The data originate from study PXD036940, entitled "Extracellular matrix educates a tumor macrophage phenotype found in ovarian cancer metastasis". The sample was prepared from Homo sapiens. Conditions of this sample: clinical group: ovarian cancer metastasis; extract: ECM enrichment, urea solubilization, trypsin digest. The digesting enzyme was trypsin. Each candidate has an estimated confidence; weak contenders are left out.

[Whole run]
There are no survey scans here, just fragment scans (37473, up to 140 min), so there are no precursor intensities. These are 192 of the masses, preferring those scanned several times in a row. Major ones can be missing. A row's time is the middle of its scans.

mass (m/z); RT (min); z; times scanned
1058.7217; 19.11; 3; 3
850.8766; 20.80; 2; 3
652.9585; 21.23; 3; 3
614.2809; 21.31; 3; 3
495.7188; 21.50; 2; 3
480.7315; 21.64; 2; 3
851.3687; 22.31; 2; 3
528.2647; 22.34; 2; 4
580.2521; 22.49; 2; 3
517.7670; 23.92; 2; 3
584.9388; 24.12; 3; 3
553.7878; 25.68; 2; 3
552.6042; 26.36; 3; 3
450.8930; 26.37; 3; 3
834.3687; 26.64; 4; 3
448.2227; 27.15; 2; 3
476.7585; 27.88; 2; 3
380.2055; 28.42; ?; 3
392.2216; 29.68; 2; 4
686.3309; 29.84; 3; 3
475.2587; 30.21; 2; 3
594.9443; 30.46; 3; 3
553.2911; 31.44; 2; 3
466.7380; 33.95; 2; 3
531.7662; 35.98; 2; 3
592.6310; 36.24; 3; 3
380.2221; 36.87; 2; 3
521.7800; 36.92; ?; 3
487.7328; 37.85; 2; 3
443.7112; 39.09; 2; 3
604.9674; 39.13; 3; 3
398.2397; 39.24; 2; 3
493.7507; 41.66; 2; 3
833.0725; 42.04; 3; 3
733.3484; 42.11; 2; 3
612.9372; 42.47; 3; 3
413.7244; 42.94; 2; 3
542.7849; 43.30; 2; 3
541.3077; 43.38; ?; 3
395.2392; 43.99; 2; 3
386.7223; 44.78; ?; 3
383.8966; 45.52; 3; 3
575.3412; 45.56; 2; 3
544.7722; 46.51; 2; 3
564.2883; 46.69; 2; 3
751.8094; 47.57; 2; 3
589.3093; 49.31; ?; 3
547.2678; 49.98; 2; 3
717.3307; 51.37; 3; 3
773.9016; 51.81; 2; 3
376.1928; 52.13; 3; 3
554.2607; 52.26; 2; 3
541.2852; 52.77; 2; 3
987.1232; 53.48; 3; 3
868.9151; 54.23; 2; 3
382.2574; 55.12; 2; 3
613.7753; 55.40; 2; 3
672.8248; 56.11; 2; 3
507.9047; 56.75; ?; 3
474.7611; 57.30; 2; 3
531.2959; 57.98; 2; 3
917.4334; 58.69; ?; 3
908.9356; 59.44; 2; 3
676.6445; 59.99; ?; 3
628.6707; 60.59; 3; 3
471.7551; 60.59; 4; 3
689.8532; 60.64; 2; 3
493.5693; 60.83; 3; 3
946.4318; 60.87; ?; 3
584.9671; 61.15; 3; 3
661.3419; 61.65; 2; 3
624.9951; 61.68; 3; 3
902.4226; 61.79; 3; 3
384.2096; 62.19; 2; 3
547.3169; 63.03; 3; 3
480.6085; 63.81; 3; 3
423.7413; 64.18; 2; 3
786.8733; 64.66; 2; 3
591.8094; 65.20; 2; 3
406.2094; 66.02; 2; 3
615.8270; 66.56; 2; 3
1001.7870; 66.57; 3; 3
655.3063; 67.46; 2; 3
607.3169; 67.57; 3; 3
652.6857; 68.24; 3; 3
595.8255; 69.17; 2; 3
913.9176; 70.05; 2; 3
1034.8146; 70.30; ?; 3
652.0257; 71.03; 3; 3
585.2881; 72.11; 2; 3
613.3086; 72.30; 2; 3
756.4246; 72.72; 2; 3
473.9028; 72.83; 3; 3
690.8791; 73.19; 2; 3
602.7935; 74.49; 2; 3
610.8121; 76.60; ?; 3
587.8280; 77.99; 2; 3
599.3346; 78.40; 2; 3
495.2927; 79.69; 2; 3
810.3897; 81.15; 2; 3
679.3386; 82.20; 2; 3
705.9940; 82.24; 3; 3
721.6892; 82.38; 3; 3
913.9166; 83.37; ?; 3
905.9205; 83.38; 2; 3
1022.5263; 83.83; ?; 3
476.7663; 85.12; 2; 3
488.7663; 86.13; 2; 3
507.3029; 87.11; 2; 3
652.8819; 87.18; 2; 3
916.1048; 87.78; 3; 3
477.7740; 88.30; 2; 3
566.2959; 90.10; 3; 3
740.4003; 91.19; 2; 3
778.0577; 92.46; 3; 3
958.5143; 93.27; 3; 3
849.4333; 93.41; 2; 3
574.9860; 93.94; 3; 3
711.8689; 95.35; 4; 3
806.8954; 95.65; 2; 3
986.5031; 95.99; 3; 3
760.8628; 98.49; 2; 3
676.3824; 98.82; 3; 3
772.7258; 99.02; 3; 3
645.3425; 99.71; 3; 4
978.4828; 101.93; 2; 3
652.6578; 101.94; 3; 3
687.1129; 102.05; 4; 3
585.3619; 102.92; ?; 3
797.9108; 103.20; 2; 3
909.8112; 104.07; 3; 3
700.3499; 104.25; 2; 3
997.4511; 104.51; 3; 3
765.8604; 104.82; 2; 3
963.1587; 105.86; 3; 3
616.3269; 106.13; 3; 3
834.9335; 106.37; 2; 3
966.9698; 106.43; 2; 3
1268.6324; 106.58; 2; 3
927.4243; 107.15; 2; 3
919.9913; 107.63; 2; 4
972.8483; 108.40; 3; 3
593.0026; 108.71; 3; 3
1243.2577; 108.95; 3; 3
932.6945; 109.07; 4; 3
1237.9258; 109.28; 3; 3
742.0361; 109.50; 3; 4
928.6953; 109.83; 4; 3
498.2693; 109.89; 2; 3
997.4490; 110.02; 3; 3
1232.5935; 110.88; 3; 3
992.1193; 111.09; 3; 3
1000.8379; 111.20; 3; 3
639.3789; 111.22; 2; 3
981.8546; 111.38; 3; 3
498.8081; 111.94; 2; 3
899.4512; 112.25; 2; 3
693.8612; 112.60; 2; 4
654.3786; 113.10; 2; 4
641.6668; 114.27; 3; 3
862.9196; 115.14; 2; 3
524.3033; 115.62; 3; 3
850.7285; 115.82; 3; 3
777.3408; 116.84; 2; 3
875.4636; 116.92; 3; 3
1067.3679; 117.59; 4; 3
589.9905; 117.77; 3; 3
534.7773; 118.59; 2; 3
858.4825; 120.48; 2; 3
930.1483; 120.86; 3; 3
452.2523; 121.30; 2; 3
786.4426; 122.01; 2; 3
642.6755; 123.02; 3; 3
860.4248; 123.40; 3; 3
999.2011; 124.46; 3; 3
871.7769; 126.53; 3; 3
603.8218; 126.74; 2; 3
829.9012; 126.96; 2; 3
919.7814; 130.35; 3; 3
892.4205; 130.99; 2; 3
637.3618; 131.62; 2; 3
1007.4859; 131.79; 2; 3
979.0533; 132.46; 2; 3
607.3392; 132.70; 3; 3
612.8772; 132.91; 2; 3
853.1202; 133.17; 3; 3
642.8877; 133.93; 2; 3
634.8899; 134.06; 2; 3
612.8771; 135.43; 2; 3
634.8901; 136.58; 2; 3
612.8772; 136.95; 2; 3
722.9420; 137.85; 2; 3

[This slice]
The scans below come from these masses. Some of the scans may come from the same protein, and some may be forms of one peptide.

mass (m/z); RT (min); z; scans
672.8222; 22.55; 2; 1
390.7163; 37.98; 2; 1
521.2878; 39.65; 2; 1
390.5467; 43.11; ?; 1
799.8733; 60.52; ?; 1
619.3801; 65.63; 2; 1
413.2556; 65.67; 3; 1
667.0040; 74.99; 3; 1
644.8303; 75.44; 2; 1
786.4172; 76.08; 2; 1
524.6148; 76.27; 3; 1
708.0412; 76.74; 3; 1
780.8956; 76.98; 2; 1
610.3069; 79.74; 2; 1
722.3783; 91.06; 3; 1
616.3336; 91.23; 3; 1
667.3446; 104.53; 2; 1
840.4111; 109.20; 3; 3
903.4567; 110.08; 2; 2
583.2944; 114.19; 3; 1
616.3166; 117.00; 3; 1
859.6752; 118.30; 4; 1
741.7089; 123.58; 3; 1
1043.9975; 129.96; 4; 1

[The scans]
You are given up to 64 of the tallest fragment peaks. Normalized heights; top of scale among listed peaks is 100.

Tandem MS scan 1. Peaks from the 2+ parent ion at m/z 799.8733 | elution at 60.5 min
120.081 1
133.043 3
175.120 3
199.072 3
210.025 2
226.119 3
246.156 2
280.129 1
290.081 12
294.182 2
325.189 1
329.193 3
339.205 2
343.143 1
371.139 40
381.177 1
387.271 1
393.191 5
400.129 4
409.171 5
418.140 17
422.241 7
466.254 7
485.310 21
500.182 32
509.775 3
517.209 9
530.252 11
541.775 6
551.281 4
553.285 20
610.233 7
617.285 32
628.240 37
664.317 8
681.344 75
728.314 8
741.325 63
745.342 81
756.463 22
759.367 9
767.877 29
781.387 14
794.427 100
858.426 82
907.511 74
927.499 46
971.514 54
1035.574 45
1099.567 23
Putative IDs:
#1 [-17.0265]-QVC[+57.0215]EQLIQSHM[+15.9949]AR (0.99)
From: Collagen alpha-1(XIV) chain (COL14A1, Q05707)
Assigned peaks:
- y_7-CH4SO, 794.427
- y_7, 858.426
- y_6, 745.342
- y_6-CH4SO, 681.344
- y_8-CH4SO, 907.511
- b_6, 741.325
- y_8, 971.514
- y_9-CH4SO, 1035.574
- b_3, 371.139
- b_5, 628.240
- b_4, 500.182
- y_5, 617.285
- precursor-CH4SO^2, 767.877
- y_9, 1099.567
- y_5-CH4SO, 553.285
- C[+57.0215]EQ internal, 418.140
- C[+57.0215]E internal, 290.081
- y_4, 530.252
- VC[+57.0215]EQ internal, 517.209
- y_6-NH3, 728.314
- b_5-H2O, 610.233
- y_4-CH4SO, 466.254
- y_9-NH3^2, 541.775
- y_3, 393.191
- C[+57.0215]EQ-H2O internal, 400.129
- y_3-CH4SO, 329.193
- imm. C(cam), 133.043
- y_1, 175.120
- y_2, 246.156
- a_3, 343.143

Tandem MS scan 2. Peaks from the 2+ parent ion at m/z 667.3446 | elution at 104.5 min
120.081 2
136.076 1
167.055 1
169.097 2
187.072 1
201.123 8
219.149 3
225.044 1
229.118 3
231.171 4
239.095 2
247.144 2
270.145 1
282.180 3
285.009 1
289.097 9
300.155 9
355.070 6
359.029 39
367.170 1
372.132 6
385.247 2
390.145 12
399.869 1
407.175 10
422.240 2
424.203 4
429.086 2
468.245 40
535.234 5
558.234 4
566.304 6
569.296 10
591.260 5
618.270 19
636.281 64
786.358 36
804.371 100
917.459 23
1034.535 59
Putative IDs:
#1 FVC[+57.0215]QTPAIADIV (0.99)
From: Collagen alpha-1(XIV) chain (COL14A1, Q05707)
Assigned peaks:
- b_7, 804.371
- b_5, 636.281
- PAIAD internal, 468.245
- b_7-H2O, 786.358
- b_8, 917.459
- b_5-H2O, 618.270
- C[+57.0215]QT internal, 390.145
- b_3, 407.175
- C[+57.0215]Q internal, 289.097
- IAD internal, 300.155
- DI-CO internal, 201.123
- C[+57.0215]QT-H2O internal, 372.132
- b_4, 535.234
- y_2, 231.171
- DI internal, 229.118
- a_2, 219.149
- PAI internal, 282.180
- imm. F, 120.081
- b_2, 247.144
- PA internal, 169.097
- TPA internal, 270.145
- AD internal, 187.072

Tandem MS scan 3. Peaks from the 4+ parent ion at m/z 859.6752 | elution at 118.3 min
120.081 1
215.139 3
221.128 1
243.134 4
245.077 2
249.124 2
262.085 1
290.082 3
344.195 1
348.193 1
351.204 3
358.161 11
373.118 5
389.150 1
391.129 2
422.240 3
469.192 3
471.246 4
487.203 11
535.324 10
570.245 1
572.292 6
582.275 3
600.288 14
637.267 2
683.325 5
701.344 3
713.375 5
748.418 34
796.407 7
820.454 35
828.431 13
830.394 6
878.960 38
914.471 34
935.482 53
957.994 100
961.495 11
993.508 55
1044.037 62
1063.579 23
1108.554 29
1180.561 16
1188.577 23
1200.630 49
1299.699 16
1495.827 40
Putative IDs:
#1 IEDELITFVC[+57.0215]ETASATC[+57.0215]PVVHKDGIDLAGFK (0.99)
From: Collagen alpha-1(XIV) chain (COL14A1, Q05707)
Assigned peaks:
- y_18^2, 957.994
- y_20^2, 1044.037
- y_19^2, 993.508
- y_9, 935.482
- y_11, 1200.630
- y_14, 1495.827
- y_16^2, 878.960
- y_8, 820.454
- y_14^2, 748.418
- y_17^2, 914.471
- y_21^2, 1108.554
- y_22^2, 1188.577
- y_10, 1063.579
- y_12, 1299.699
- b_5, 600.288
- y_15^2, 828.431
- b_4, 487.203
- b_3, 358.161
- b_8, 961.495
- y_5, 535.324
- b_7-H2O, 796.407
- a_5, 572.292
- C[+57.0215]ET-H2O internal, 373.118
- b_6, 713.375
- DELI internal, 471.246
- b_2, 243.134
- b_5-H2O, 582.275
- a_2, 215.139
- b_4-H2O, 469.192
- C[+57.0215]E internal, 290.082
- y_3, 351.204
- y_4, 422.240
- C[+57.0215]ET internal, 391.129
- ED internal, 245.077
- TF internal, 249.124
- TFV internal, 348.193
- TC[+57.0215] internal, 262.085
- VC[+57.0215]E internal, 389.150
- imm. F, 120.081
- TF-CO internal, 221.128

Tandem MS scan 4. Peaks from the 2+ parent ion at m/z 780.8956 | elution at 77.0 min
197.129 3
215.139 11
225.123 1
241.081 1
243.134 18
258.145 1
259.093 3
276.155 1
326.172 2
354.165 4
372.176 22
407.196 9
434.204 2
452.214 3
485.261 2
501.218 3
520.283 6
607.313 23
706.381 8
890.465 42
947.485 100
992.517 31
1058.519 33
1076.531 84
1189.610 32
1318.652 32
Putative IDs:
#1 LQ[+0.9840]EIEGPSVSIMEK (0.98)
From: Collagen alpha-1(XIV) chain (COL14A1, Q05707)
Assigned peaks:
- y_9, 947.485
- y_10, 1076.531
- y_8, 890.465
- y_10-H2O, 1058.519
- y_11, 1189.610
- y_12, 1318.652
- y_5, 607.313
- b_3, 372.176
- b_2, 243.134
- a_2, 215.139
- y_3, 407.196
- y_6, 706.381
- y_4, 520.283
- b_3-H2O, 354.165
- Q[+0.9840]E internal, 259.093
- Q[+0.9840]EIE internal, 501.218
- b_4, 485.261
- y_2-H2O, 258.145
- b_2-H2O, 225.123
- Q[+0.9840]E-H2O internal, 241.081
- y_2, 276.155

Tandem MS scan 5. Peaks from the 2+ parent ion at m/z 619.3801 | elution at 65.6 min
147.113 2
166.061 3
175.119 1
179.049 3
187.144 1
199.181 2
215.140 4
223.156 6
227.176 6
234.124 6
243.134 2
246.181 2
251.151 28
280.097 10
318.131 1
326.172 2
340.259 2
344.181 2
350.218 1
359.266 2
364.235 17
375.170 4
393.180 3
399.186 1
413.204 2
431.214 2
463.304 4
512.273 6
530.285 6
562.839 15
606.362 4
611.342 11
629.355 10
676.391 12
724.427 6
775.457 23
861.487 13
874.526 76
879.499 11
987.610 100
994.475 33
Putative IDs:
#1 LHIVVSETLVK (0.99)
From: Collagen alpha-1(XIV) chain (COL14A1, Q05707)
Assigned peaks:
- y_9, 987.610
- y_8, 874.526
- b_2, 251.151
- y_7, 775.457
- b_3, 364.235
- y_10^2, 562.839
- b_8-H2O, 861.487
- y_6, 676.391
- b_8, 879.499
- a_2, 223.156
- b_4, 463.304
- TL internal, 215.140
- y_2, 246.181
- ETL internal, 344.181
- y_1, 147.113
- ETL-H2O internal, 326.172
- SETL internal, 431.214
- y_3, 359.266
- TL-CO internal, 187.144
- SET internal, 318.131
- HIV internal, 350.218

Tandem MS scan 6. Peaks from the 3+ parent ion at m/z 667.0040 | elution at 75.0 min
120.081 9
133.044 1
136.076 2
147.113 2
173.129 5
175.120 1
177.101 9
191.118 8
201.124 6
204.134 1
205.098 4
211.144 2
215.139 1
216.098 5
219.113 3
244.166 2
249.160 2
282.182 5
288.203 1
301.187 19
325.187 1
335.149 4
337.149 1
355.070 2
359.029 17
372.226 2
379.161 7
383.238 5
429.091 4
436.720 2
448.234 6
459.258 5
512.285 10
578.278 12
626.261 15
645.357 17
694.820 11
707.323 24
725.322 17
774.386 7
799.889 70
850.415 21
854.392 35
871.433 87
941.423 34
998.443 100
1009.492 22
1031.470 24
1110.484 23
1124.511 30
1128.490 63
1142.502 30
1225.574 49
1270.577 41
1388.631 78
Putative IDs:
#1 VTVTPIYTDGEGVSVSAPGK plus a sodium ion in place of a proton (+21.982 Da), site not determined (0.90)
From: Collagen alpha-1(XIV) chain (COL14A1, Q05707)
Assigned peaks:
- y_14, 1388.631
- y_16^2, 799.889
- y_13, 1225.574
- y_12, 1124.511
- y_11, 1009.492
- y_17^2, 850.415
- y_3, 301.187
- y_7, 645.357
- y_14^2, 694.820
- b_2, 201.124
- a_2, 173.129
- y_5, 459.258
- b_3-H2O, 282.182
- y_4, 372.226
- y_1, 147.113
- imm. Y, 136.076
- y_2, 204.134

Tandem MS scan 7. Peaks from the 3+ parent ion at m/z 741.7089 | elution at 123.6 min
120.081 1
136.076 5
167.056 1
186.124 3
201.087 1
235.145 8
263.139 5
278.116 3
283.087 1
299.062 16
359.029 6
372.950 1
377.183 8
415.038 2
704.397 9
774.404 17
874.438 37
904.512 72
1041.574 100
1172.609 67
Putative IDs:
#1 VYNVAEFDLMHTVVESLTR (0.90)
From: Collagen alpha-1(XIV) chain (COL14A1, Q05707)
Assigned peaks:
- y_9, 1041.574
- y_8, 904.512
- y_10, 1172.609
- y_13^2, 774.404
- y_6, 704.397
- b_3, 377.183
- a_2, 235.145
- imm. Y, 136.076
- b_2, 263.139
- y_3-H2O^2, 186.124
- YN internal, 278.116
- AE internal, 201.087
- imm. F, 120.081

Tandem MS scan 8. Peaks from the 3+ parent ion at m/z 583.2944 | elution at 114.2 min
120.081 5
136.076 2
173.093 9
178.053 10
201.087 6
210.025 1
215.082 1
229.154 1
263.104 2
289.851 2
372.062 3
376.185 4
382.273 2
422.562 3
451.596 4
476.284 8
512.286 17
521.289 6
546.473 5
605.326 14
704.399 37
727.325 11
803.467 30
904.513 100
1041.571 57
Relative to scan 7, the neutral mass is about 475.24 Da lighter. The peaks in common include that scan's y_6, y_8 and y_9.
Putative IDs:
#1 AEFDLMHTVVESLTR (0.99)
From: Collagen alpha-1(XIV) chain (COL14A1, Q05707)
Assigned peaks:
- y_8, 904.513
- y_9, 1041.571
- y_6, 704.399
- y_7, 803.467
- y_9-H2O^2, 512.286
- y_5, 605.326
- a_2, 173.093
- y_4, 476.284
- y_9^2, 521.289
- b_2, 201.087
- imm. F, 120.081
- FDL internal, 376.185
- FD internal, 263.104

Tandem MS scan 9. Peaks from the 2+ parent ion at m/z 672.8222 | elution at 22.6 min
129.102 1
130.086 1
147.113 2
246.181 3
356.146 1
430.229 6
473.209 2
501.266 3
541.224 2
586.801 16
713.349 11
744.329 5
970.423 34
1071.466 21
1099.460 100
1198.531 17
Putative IDs:
#1 GN[+0.9840]GSRPSSPEEVK (0.98)
From: Collagen alpha-1(XIV) chain (COL14A1, Q05707)
Assigned peaks:
- b_11, 1099.460
- b_10, 970.423
- a_11, 1071.466
- b_12, 1198.531
- y_11^2, 586.801
- b_8, 744.329
- y_2, 246.181
- b_11-H2O^2, 541.224
- y_1, 147.113
- b_5, 473.209
- PEE internal, 356.146
- y_1-NH3, 130.086
- y_1-H2O, 129.102

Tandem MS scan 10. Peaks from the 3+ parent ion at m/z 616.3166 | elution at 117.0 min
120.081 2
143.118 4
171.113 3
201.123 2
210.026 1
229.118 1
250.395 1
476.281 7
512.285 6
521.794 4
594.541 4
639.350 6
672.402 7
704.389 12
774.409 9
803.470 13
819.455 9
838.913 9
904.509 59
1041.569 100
Compared with scan 8, this peptide measures about 99.07 Da heavier. Shared peaks include that scan's y_4, y_6, y_7, y_8 and y_9.
Putative IDs:
#1 VAEFDLMHTVVESLTR (0.90)
From: Collagen alpha-1(XIV) chain (COL14A1, Q05707)
Assigned peaks:
- y_9, 1041.569
- y_8, 904.509
- y_7, 803.470
- y_6, 704.389
- y_14^2, 838.913
- y_13^2, 774.409
- y_4, 476.281
- y_9-H2O^2, 512.285
- a_2, 143.118
- b_2, 171.113
- imm. F, 120.081
- TV internal, 201.123
- DL internal, 229.118

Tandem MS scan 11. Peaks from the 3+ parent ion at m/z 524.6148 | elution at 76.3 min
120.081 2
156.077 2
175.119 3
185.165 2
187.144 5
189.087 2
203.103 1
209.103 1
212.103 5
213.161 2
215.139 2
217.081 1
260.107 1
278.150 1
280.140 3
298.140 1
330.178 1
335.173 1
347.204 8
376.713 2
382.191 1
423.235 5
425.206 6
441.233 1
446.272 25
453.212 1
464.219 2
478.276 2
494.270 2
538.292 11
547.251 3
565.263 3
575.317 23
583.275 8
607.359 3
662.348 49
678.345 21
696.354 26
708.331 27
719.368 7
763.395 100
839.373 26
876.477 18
Putative IDs:
#1 TGPPTELITSEVTAR (0.99)
From: Collagen alpha-1(XIV) chain (COL14A1, Q05707)
Assigned peaks:
- y_7, 763.395
- y_6, 662.348
- b_7, 696.354
- y_4, 446.272
- y_5, 575.317
- b_7-H2O, 678.345
- y_8, 876.477
- y_3, 347.204
- b_6, 583.275
- PPTE internal, 425.206
- IT-CO internal, 187.144
- b_6-H2O, 565.263
- y_1, 175.119
- IT internal, 215.139
- TS internal, 189.087
- PTEL internal, 441.233
- b_4-H2O, 335.173
- y_3-NH3, 330.178
- SE internal, 217.081

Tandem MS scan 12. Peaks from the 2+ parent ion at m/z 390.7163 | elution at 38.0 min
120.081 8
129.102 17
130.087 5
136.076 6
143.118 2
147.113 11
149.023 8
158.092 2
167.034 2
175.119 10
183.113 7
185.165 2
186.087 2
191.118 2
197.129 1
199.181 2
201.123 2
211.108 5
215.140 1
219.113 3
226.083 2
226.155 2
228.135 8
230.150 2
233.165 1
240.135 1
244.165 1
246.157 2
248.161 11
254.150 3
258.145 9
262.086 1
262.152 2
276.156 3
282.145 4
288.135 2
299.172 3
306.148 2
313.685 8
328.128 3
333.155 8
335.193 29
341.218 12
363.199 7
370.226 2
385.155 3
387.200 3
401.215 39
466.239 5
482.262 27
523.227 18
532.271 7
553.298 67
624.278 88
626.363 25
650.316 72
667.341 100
Putative IDs:
#1 LNAFSTK (0.99)
From: Collagen alpha-1(XIV) chain (COL14A1, Q05707)
Assigned peaks:
- y_6, 667.341
- y_6-NH3, 650.316
- y_5, 553.298
- y_3, 335.193
- y_4, 482.262
- y_1-H2O, 129.102
- y_2, 248.161
- y_1, 147.113
- NAF internal, 333.155
- b_2, 228.135
- imm. F, 120.081
- b_2-NH3, 211.108
- y_1-NH3, 130.087
- b_3-NH3, 282.145
- AF internal, 219.113
- b_3, 299.172
- NA internal, 186.087
- NA-CO internal, 158.092
- y_2-H2O, 230.150
- AFS-H2O internal, 288.135
- AFS internal, 306.148
- AF-CO internal, 191.118

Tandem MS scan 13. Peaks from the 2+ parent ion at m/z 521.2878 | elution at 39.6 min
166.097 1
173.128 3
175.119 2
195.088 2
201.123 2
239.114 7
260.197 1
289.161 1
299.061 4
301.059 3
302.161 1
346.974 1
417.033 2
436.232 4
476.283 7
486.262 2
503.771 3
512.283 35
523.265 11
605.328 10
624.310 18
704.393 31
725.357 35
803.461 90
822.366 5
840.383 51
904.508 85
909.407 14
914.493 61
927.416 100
Compared with scan 8, this peptide measures about 706.30 Da lighter. The peaks in common include that scan's y_4, y_5, y_6, y_7 and y_8.
Putative IDs:
#1 HTVVESLTR (0.99)
From: Collagen alpha-1(XIV) chain (COL14A1, Q05707)
Assigned peaks:
- y_7, 803.461
- y_8, 904.508
- precursor-H2O^2, 512.283
- y_6, 704.393
- y_5, 605.328
- b_2, 239.114
- y_4, 476.283
- TV-CO internal, 173.128
- TV internal, 201.123
- y_1, 175.119

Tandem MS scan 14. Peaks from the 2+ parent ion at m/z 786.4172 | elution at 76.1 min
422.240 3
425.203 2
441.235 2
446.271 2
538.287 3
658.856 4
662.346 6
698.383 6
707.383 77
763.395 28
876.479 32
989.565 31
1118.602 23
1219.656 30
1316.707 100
Same neutral mass as scan 11, in a different charge state and at about the same time. The peaks in common include that scan's y_4, y_6, y_7 and y_8.
Putative IDs:
#1 TGPPTELITSEVTAR (0.99)
From: Collagen alpha-1(XIV) chain (COL14A1, Q05707)
Assigned peaks:
- y_12, 1316.707
- y_13^2, 707.383
- y_8, 876.479
- y_9, 989.565
- y_11, 1219.656
- y_7, 763.395
- y_10, 1118.602
- y_13-H2O^2, 698.383
- y_6, 662.346
- y_12^2, 658.856
- PPTEL internal, 538.287
- PPTE internal, 425.203
- y_4, 446.271
- PTEL internal, 441.235

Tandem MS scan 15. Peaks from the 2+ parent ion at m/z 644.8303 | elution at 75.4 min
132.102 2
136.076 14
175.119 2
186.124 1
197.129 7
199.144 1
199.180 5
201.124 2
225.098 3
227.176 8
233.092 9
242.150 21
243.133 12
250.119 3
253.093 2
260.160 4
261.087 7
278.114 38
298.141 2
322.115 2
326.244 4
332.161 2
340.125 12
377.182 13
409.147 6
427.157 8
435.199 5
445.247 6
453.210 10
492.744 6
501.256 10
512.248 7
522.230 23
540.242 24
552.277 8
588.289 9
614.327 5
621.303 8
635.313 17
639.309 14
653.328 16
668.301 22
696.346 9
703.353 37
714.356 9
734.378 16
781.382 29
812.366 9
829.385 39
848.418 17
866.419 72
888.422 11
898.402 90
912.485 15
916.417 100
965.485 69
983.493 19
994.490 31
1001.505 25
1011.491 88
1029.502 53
Putative IDs:
#1 YNVISHDSIQI (0.99)
From: Collagen alpha-1(XIV) chain (COL14A1, Q05707)
Assigned peaks:
- b_8, 916.417
- b_8-H2O, 898.402
- b_9-H2O, 1011.491
- b_9, 1029.502
- b_7, 829.385
- b_2, 278.114
- y_7-H2O, 781.382
- a_9, 1001.505
- y_2-H2O, 242.150
- y_8, 912.485
- imm. Y, 136.076
- b_3, 377.182
- y_2-NH3, 243.133
- SHD internal, 340.125
- a_8, 888.422
- ISHD internal, 453.210
- b_6, 714.356
- b_6-H2O, 696.346
- SHDS internal, 427.157
- b_2-NH3, 261.087
- y_2, 260.160
- SH internal, 225.098
- a_2, 250.119
- SHD-H2O internal, 322.115
- HD internal, 253.093
- IS internal, 201.124
- y_1, 132.102

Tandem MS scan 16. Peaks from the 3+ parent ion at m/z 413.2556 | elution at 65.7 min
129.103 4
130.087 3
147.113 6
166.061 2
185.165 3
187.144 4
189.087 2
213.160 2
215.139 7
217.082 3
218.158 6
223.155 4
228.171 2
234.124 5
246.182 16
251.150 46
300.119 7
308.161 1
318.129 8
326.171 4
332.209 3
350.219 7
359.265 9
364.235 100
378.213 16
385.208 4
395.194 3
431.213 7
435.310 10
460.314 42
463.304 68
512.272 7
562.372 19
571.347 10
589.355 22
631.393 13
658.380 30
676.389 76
Same neutral mass as scan 5, in a different charge state and at about the same time. Recurring here: that scan's b_2, b_3, b_4, y_1, y_2, y_3 and y_6.
Putative IDs:
#1 LHIVVSETLVK (0.99)
From: Collagen alpha-1(XIV) chain (COL14A1, Q05707)
Assigned peaks:
- b_3, 364.235
- y_6, 676.389
- b_4, 463.304
- b_2, 251.150
- y_4, 460.314
- y_6-H2O, 658.380
- y_5, 589.355
- b_5, 562.372
- y_2, 246.182
- b_6-H2O, 631.393
- y_5-H2O, 571.347
- a_4, 435.310
- y_3, 359.265
- SET internal, 318.129
- SET-H2O internal, 300.119
- TL internal, 215.139
- HIV internal, 350.219
- SETL internal, 431.213
- y_1, 147.113
- y_1-H2O, 129.103
- TL-CO internal, 187.144
- a_2, 223.155
- SE internal, 217.082
- y_1-NH3, 130.087
- IV-CO internal, 185.165
- SE-CO internal, 189.087
- y_2-H2O, 228.171
- IV internal, 213.160

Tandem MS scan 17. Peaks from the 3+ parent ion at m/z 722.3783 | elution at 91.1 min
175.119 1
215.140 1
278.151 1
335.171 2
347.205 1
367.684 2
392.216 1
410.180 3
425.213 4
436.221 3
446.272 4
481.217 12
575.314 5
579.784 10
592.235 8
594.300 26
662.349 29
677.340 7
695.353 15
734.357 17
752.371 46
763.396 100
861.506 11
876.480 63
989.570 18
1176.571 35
Compared with scan 11, the neutral mass is about 593.29 Da heavier. Shared peaks include that scan's y_1, y_3, y_4, y_5, y_6, y_7 and y_8. Moved by the same mass: that scan's b_6 to 1176.571 (b_12 here).
Putative IDs:
#1 [+43.0058]-ASAHAITGPPTELITSEVTAR (0.85)
From: Collagen alpha-1(XIV) chain (COL14A1, Q05707)
Assigned peaks:
- y_7, 763.396
- y_8, 876.480
- b_8, 752.371
- b_12, 1176.571
- y_6, 662.349
- b_6, 594.300
- y_9, 989.570
- b_8-H2O, 734.357
- b_7, 695.353
- b_5, 481.217
- b_12-H2O^2, 579.784
- b_7-H2O, 677.340
- y_5, 575.314
- y_4, 446.272
- b_9^2, 425.213
- b_4, 410.180
- b_8-H2O^2, 367.684
- y_3, 347.205
- y_1, 175.119
- IT internal, 215.140

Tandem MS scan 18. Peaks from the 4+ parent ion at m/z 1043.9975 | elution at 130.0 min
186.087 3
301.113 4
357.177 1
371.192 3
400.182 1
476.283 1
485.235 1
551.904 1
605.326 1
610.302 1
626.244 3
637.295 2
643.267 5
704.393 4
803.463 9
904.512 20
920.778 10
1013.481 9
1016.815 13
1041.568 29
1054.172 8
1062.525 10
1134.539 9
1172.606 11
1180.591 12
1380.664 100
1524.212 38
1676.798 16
Against scan 7, the neutral mass is about 1949.86 Da heavier. The peaks in common include scan 7's y_6, y_8, y_9 and y_10.
Putative IDs:
#1 NADVNELQEIASEPDSTHVYNVAEFDLMHTVVESLTR (0.90)
From: Collagen alpha-1(XIV) chain (COL14A1, Q05707)
Assigned peaks:
- y_24^2, 1380.664
- y_27^2, 1524.212
- y_9, 1041.568
- y_8, 904.512
- y_20^2, 1180.591
- y_10, 1172.606
- y_18^2, 1062.525
- y_24^3, 920.778
- y_7, 803.463
- y_28^3, 1054.172
- b_6, 643.267
- y_6, 704.393
- b_3, 301.113
- ELQ internal, 371.192
- b_6-NH3, 626.244
- b_2, 186.087
- PDSTHV internal, 637.295
- y_5, 605.326
- y_4, 476.283
- b_4, 400.182
- NEL internal, 357.177
- NELQ internal, 485.235

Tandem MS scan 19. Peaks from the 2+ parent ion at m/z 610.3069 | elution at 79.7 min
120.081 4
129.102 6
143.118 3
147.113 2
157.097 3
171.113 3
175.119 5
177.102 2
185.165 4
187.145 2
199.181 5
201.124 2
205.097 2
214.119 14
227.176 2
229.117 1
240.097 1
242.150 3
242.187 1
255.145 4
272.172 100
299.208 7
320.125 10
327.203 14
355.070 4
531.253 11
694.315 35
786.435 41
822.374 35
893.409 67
Putative IDs:
#1 [+43.0058]-IGLAQYSGDPR (0.85)
From: Collagen alpha-1(XIV) chain (COL14A1, Q05707)
Assigned peaks:
- y_2, 272.172
- y_8, 893.409
- y_6, 694.315
- y_7, 822.374
- b_2, 214.119
- b_3, 327.203
- y_5, 531.253
- a_3, 299.208
- a_1, 129.102
- y_1, 175.119
- y_2-NH3, 255.145
- GL internal, 171.113
- b_1, 157.097
- GLA internal, 242.150
- GL-CO internal, 143.118

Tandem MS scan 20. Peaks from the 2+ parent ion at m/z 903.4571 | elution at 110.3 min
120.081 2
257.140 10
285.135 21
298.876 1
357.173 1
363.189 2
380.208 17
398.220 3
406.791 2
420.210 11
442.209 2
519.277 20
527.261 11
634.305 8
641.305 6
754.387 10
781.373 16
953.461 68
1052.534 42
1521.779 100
Putative IDs:
#1 HFLENLVTAFDVGSEK (0.99)
From: Collagen alpha-1(XIV) chain (COL14A1, Q05707)
Assigned peaks:
- y_14, 1521.779
- y_9, 953.461
- y_10, 1052.534
- b_2, 285.135
- y_5, 519.277
- b_3-H2O, 380.208
- y_7, 781.373
- b_4, 527.261
- y_4, 420.210
- a_2, 257.140
- b_6, 754.387
- y_6, 634.305
- b_5, 641.305
- b_3, 398.220
- y_3, 363.189
- imm. F, 120.081

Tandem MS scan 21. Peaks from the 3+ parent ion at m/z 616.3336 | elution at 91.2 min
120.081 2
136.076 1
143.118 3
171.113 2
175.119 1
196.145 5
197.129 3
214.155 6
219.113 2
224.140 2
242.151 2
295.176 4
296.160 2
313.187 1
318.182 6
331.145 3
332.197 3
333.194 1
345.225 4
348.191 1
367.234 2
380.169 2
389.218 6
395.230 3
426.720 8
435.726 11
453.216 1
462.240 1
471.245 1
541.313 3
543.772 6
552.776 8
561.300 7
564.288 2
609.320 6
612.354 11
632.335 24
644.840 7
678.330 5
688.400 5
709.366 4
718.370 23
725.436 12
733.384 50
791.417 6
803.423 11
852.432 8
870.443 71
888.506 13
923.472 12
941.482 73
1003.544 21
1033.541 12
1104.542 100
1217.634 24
Putative IDs:
#1 QIAVFAIYAHTASEGLR (0.99)
From: Collagen alpha-1(XIV) chain (COL14A1, Q05707)
Assigned peaks:
- y_10, 1104.542
- y_9, 941.482
- y_8, 870.443
- y_7, 733.384
- y_11, 1217.634
- y_6, 632.335
- y_13^2, 718.370
- b_8-H2O, 888.506
- y_9-H2O, 923.472
- b_7-H2O, 725.436
- y_8^2, 435.726
- b_6-H2O, 612.354
- y_15^2, 803.423
- y_10^2, 552.776
- y_8-H2O^2, 426.720
- y_8-H2O, 852.432
- y_5, 561.300
- y_12^2, 644.840
- a_2, 214.155
- AVF internal, 318.182
- y_11^2, 609.320
- y_10-H2O^2, 543.772
- AVFA internal, 389.218
- y_13-H2O^2, 709.366
- b_3-H2O, 295.176
- y_3, 345.225
- AV-CO internal, 143.118
- FAI internal, 332.197
- b_4-NH3, 395.230
- b_5-H2O, 541.313
- FA internal, 219.113
- b_2, 242.151
- AV internal, 171.113
- b_3-NH3, 296.160
- imm. F, 120.081
- b_2-H2O, 224.140
- b_3, 313.187
- y_9-H2O^2, 462.240
- y_1, 175.119
- AIY internal, 348.191
- y_9^2, 471.245
- imm. Y, 136.076

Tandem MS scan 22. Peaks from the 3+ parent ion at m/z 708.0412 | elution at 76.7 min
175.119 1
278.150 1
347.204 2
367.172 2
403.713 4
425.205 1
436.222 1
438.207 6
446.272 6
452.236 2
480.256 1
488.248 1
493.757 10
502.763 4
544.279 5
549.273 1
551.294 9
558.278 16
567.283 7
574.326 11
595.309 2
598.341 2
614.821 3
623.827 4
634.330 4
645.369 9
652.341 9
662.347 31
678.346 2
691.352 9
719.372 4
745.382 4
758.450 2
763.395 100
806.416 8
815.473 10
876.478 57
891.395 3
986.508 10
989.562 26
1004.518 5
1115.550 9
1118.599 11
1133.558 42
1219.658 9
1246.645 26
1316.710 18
Against scan 17, the neutral mass is about 43.01 Da lighter. Recurring here: that scan's y_1, y_3, y_4, y_6, y_7, y_8 and y_9. Moved by the same mass, divided by the ion's charge: that scan's b_4 to 367.172, b_5 to 438.207, b_6 to 551.294, b_7 to 652.341, b_9^2 to 403.713.
Putative IDs:
#1 ASAHAITGPPTELITSEVTAR (0.99)
From: Collagen alpha-1(XIV) chain (COL14A1, Q05707)
Assigned peaks:
- y_7, 763.395
- y_8, 876.478
- b_12, 1133.558
- y_6, 662.347
- b_13, 1246.645
- y_9, 989.562
- y_12, 1316.710
- y_10, 1118.599
- b_11-H2O^2, 493.757
- b_11-H2O, 986.508
- y_11, 1219.658
- b_8-H2O, 691.352
- b_7, 652.341
- b_6, 551.294
- b_12-H2O, 1115.550
- b_9, 806.416
- b_12^2, 567.283
- y_4, 446.272
- b_5, 438.207
- b_11, 1004.518
- b_7-H2O, 634.330
- b_11^2, 502.763
- y_7-H2O, 745.382
- b_13^2, 623.827
- b_9^2, 403.713
- b_13-H2O^2, 614.821
- b_10^2, 452.236
- y_3, 347.204
- b_4, 367.172
- PPTE internal, 425.205
- y_1, 175.119

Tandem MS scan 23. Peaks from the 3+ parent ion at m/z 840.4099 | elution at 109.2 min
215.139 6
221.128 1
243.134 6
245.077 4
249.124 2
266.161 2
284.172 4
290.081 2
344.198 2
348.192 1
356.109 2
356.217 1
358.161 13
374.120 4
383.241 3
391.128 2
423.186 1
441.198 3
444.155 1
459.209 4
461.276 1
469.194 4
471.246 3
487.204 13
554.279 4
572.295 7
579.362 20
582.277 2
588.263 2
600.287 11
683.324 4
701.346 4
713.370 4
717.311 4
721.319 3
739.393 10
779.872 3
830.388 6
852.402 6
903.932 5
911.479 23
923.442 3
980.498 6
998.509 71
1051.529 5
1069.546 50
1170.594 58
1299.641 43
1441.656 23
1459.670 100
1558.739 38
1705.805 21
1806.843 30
Relative to scan 3, this peptide measures about 916.46 Da lighter. Shared peaks include scan 3's b_2, b_3, b_4, b_5 and b_6. Shifted by that mass: scan 3's y_11 to 284.172 (y_2 here), y_12 to 383.241 (y_3 here), y_14 to 579.362 (y_5 here).
Putative IDs:
#1 IEDELITFVC[+57.0215]ETASATC[+57.0215]PVVHK (0.99)
From: Collagen alpha-1(XIV) chain (COL14A1, Q05707)
Assigned peaks:
- y_13, 1459.670
- y_9, 998.509
- y_11, 1170.594
- y_10, 1069.546
- y_12, 1299.641
- y_14, 1558.739
- y_16, 1806.843
- y_8, 911.479
- y_13-H2O, 1441.656
- y_15, 1705.805
- y_5, 579.362
- b_4, 487.204
- b_3, 358.161
- b_5, 600.287
- y_6, 739.393
- a_5, 572.295
- a_2, 215.139
- y_9-H2O, 980.498
- b_2, 243.134
- y_16^2, 903.932
- y_10-H2O, 1051.529
- y_2, 284.172
- EDE internal, 374.120
- b_4-H2O, 469.194
- b_6, 713.370
- ED internal, 245.077
- a_4, 459.209
- y_14^2, 779.872
- y_3, 383.241
- DELI internal, 471.246
- TF internal, 249.124
- C[+57.0215]ET internal, 391.128
- y_2-H2O, 266.161
- EDE-H2O internal, 356.109
- C[+57.0215]E internal, 290.081
- b_5-H2O, 582.277
- ITFV internal, 461.276
- TFV internal, 348.192
- TF-CO internal, 221.128
- ELI internal, 356.217

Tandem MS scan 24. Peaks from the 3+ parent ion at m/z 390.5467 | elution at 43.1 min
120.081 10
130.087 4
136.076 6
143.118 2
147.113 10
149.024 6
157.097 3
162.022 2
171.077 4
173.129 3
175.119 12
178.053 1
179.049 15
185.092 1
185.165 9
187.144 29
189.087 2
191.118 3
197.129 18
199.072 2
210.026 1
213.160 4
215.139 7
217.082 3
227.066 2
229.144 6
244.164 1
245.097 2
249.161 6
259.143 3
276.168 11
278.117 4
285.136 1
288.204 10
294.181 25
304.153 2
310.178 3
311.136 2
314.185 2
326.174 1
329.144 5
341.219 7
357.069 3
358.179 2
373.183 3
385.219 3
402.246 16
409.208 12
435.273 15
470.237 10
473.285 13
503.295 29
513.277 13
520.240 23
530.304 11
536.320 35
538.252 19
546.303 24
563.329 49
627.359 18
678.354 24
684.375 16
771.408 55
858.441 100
Putative IDs:
#1 TLPSSGPQNLR (0.99)
From: Collagen alpha-1(XIV) chain (COL14A1, Q05707)
Assigned peaks:
- y_8, 858.441
- y_7, 771.408
- a_2, 187.144
- b_3-H2O, 294.181
- b_2-H2O, 197.129
- y_5, 627.359
- y_3, 402.246
- y_6, 684.375
- y_4-NH3, 513.277
- y_1, 175.119
- y_4, 530.304
- y_2, 288.204
- b_2, 215.139
- PSSG internal, 329.144
- y_3-NH3, 385.219
- PS-CO internal, 157.097
- y_5^2, 314.185
- PS internal, 185.092

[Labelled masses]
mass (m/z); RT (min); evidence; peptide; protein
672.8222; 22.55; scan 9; GN[+0.9840]GSRPSSPEEVK; COL14A1
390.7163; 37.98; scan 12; LNAFSTK; COL14A1
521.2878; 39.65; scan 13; HTVVESLTR; COL14A1
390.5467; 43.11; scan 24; TLPSSGPQNLR; COL14A1
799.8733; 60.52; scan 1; [-17.0265]-QVC[+57.0215]EQLIQSHM[+15.9949]AR; COL14A1
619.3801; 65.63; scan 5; LHIVVSETLVK; COL14A1
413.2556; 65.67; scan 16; LHIVVSETLVK; COL14A1
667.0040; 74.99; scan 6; VTVTPIYTDGEGVSVSAPGK + a sodium ion in place of a proton (+21.982 Da) (site open); COL14A1
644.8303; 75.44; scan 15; YNVISHDSIQI; COL14A1
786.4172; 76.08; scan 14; TGPPTELITSEVTAR; COL14A1
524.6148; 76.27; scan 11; TGPPTELITSEVTAR; COL14A1
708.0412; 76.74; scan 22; ASAHAITGPPTELITSEVTAR; COL14A1
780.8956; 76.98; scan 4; LQ[+0.9840]EIEGPSVSIMEK; COL14A1
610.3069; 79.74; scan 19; [+43.0058]-IGLAQYSGDPR; COL14A1
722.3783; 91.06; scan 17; [+43.0058]-ASAHAITGPPTELITSEVTAR; COL14A1
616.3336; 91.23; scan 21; QIAVFAIYAHTASEGLR; COL14A1
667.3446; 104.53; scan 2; FVC[+57.0215]QTPAIADIV; COL14A1
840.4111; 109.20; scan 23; IEDELITFVC[+57.0215]ETASATC[+57.0215]PVVHK; COL14A1
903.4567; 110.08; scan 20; HFLENLVTAFDVGSEK; COL14A1
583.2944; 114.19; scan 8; AEFDLMHTVVESLTR; COL14A1
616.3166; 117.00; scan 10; VAEFDLMHTVVESLTR; COL14A1
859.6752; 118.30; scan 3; IEDELITFVC[+57.0215]ETASATC[+57.0215]PVVHKDGIDLAGFK; COL14A1
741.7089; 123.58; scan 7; VYNVAEFDLMHTVVESLTR; COL14A1
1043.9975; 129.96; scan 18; NADVNELQEIASEPDSTHVYNVAEFDLMHTVVESLTR; COL14A1

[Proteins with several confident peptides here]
- Scans 1, 2, 3, 4, 5, 6, 7, 8, 9, 10, 11, 12, 13, 14, 15, 16, 17, 18, 19, 20, 21, 22, 23 and 24: 21 peptides of Collagen alpha-1(XIV) chain (COL14A1, Q05707). These scans cover residues 38-48, 136-160, 179-194, 197-207, 212-218, 296-332, 347-367, 419-435, 806-836, 991-1004, 1201-1231, 1360-1370 and 1622-1634 of its 1796 residues.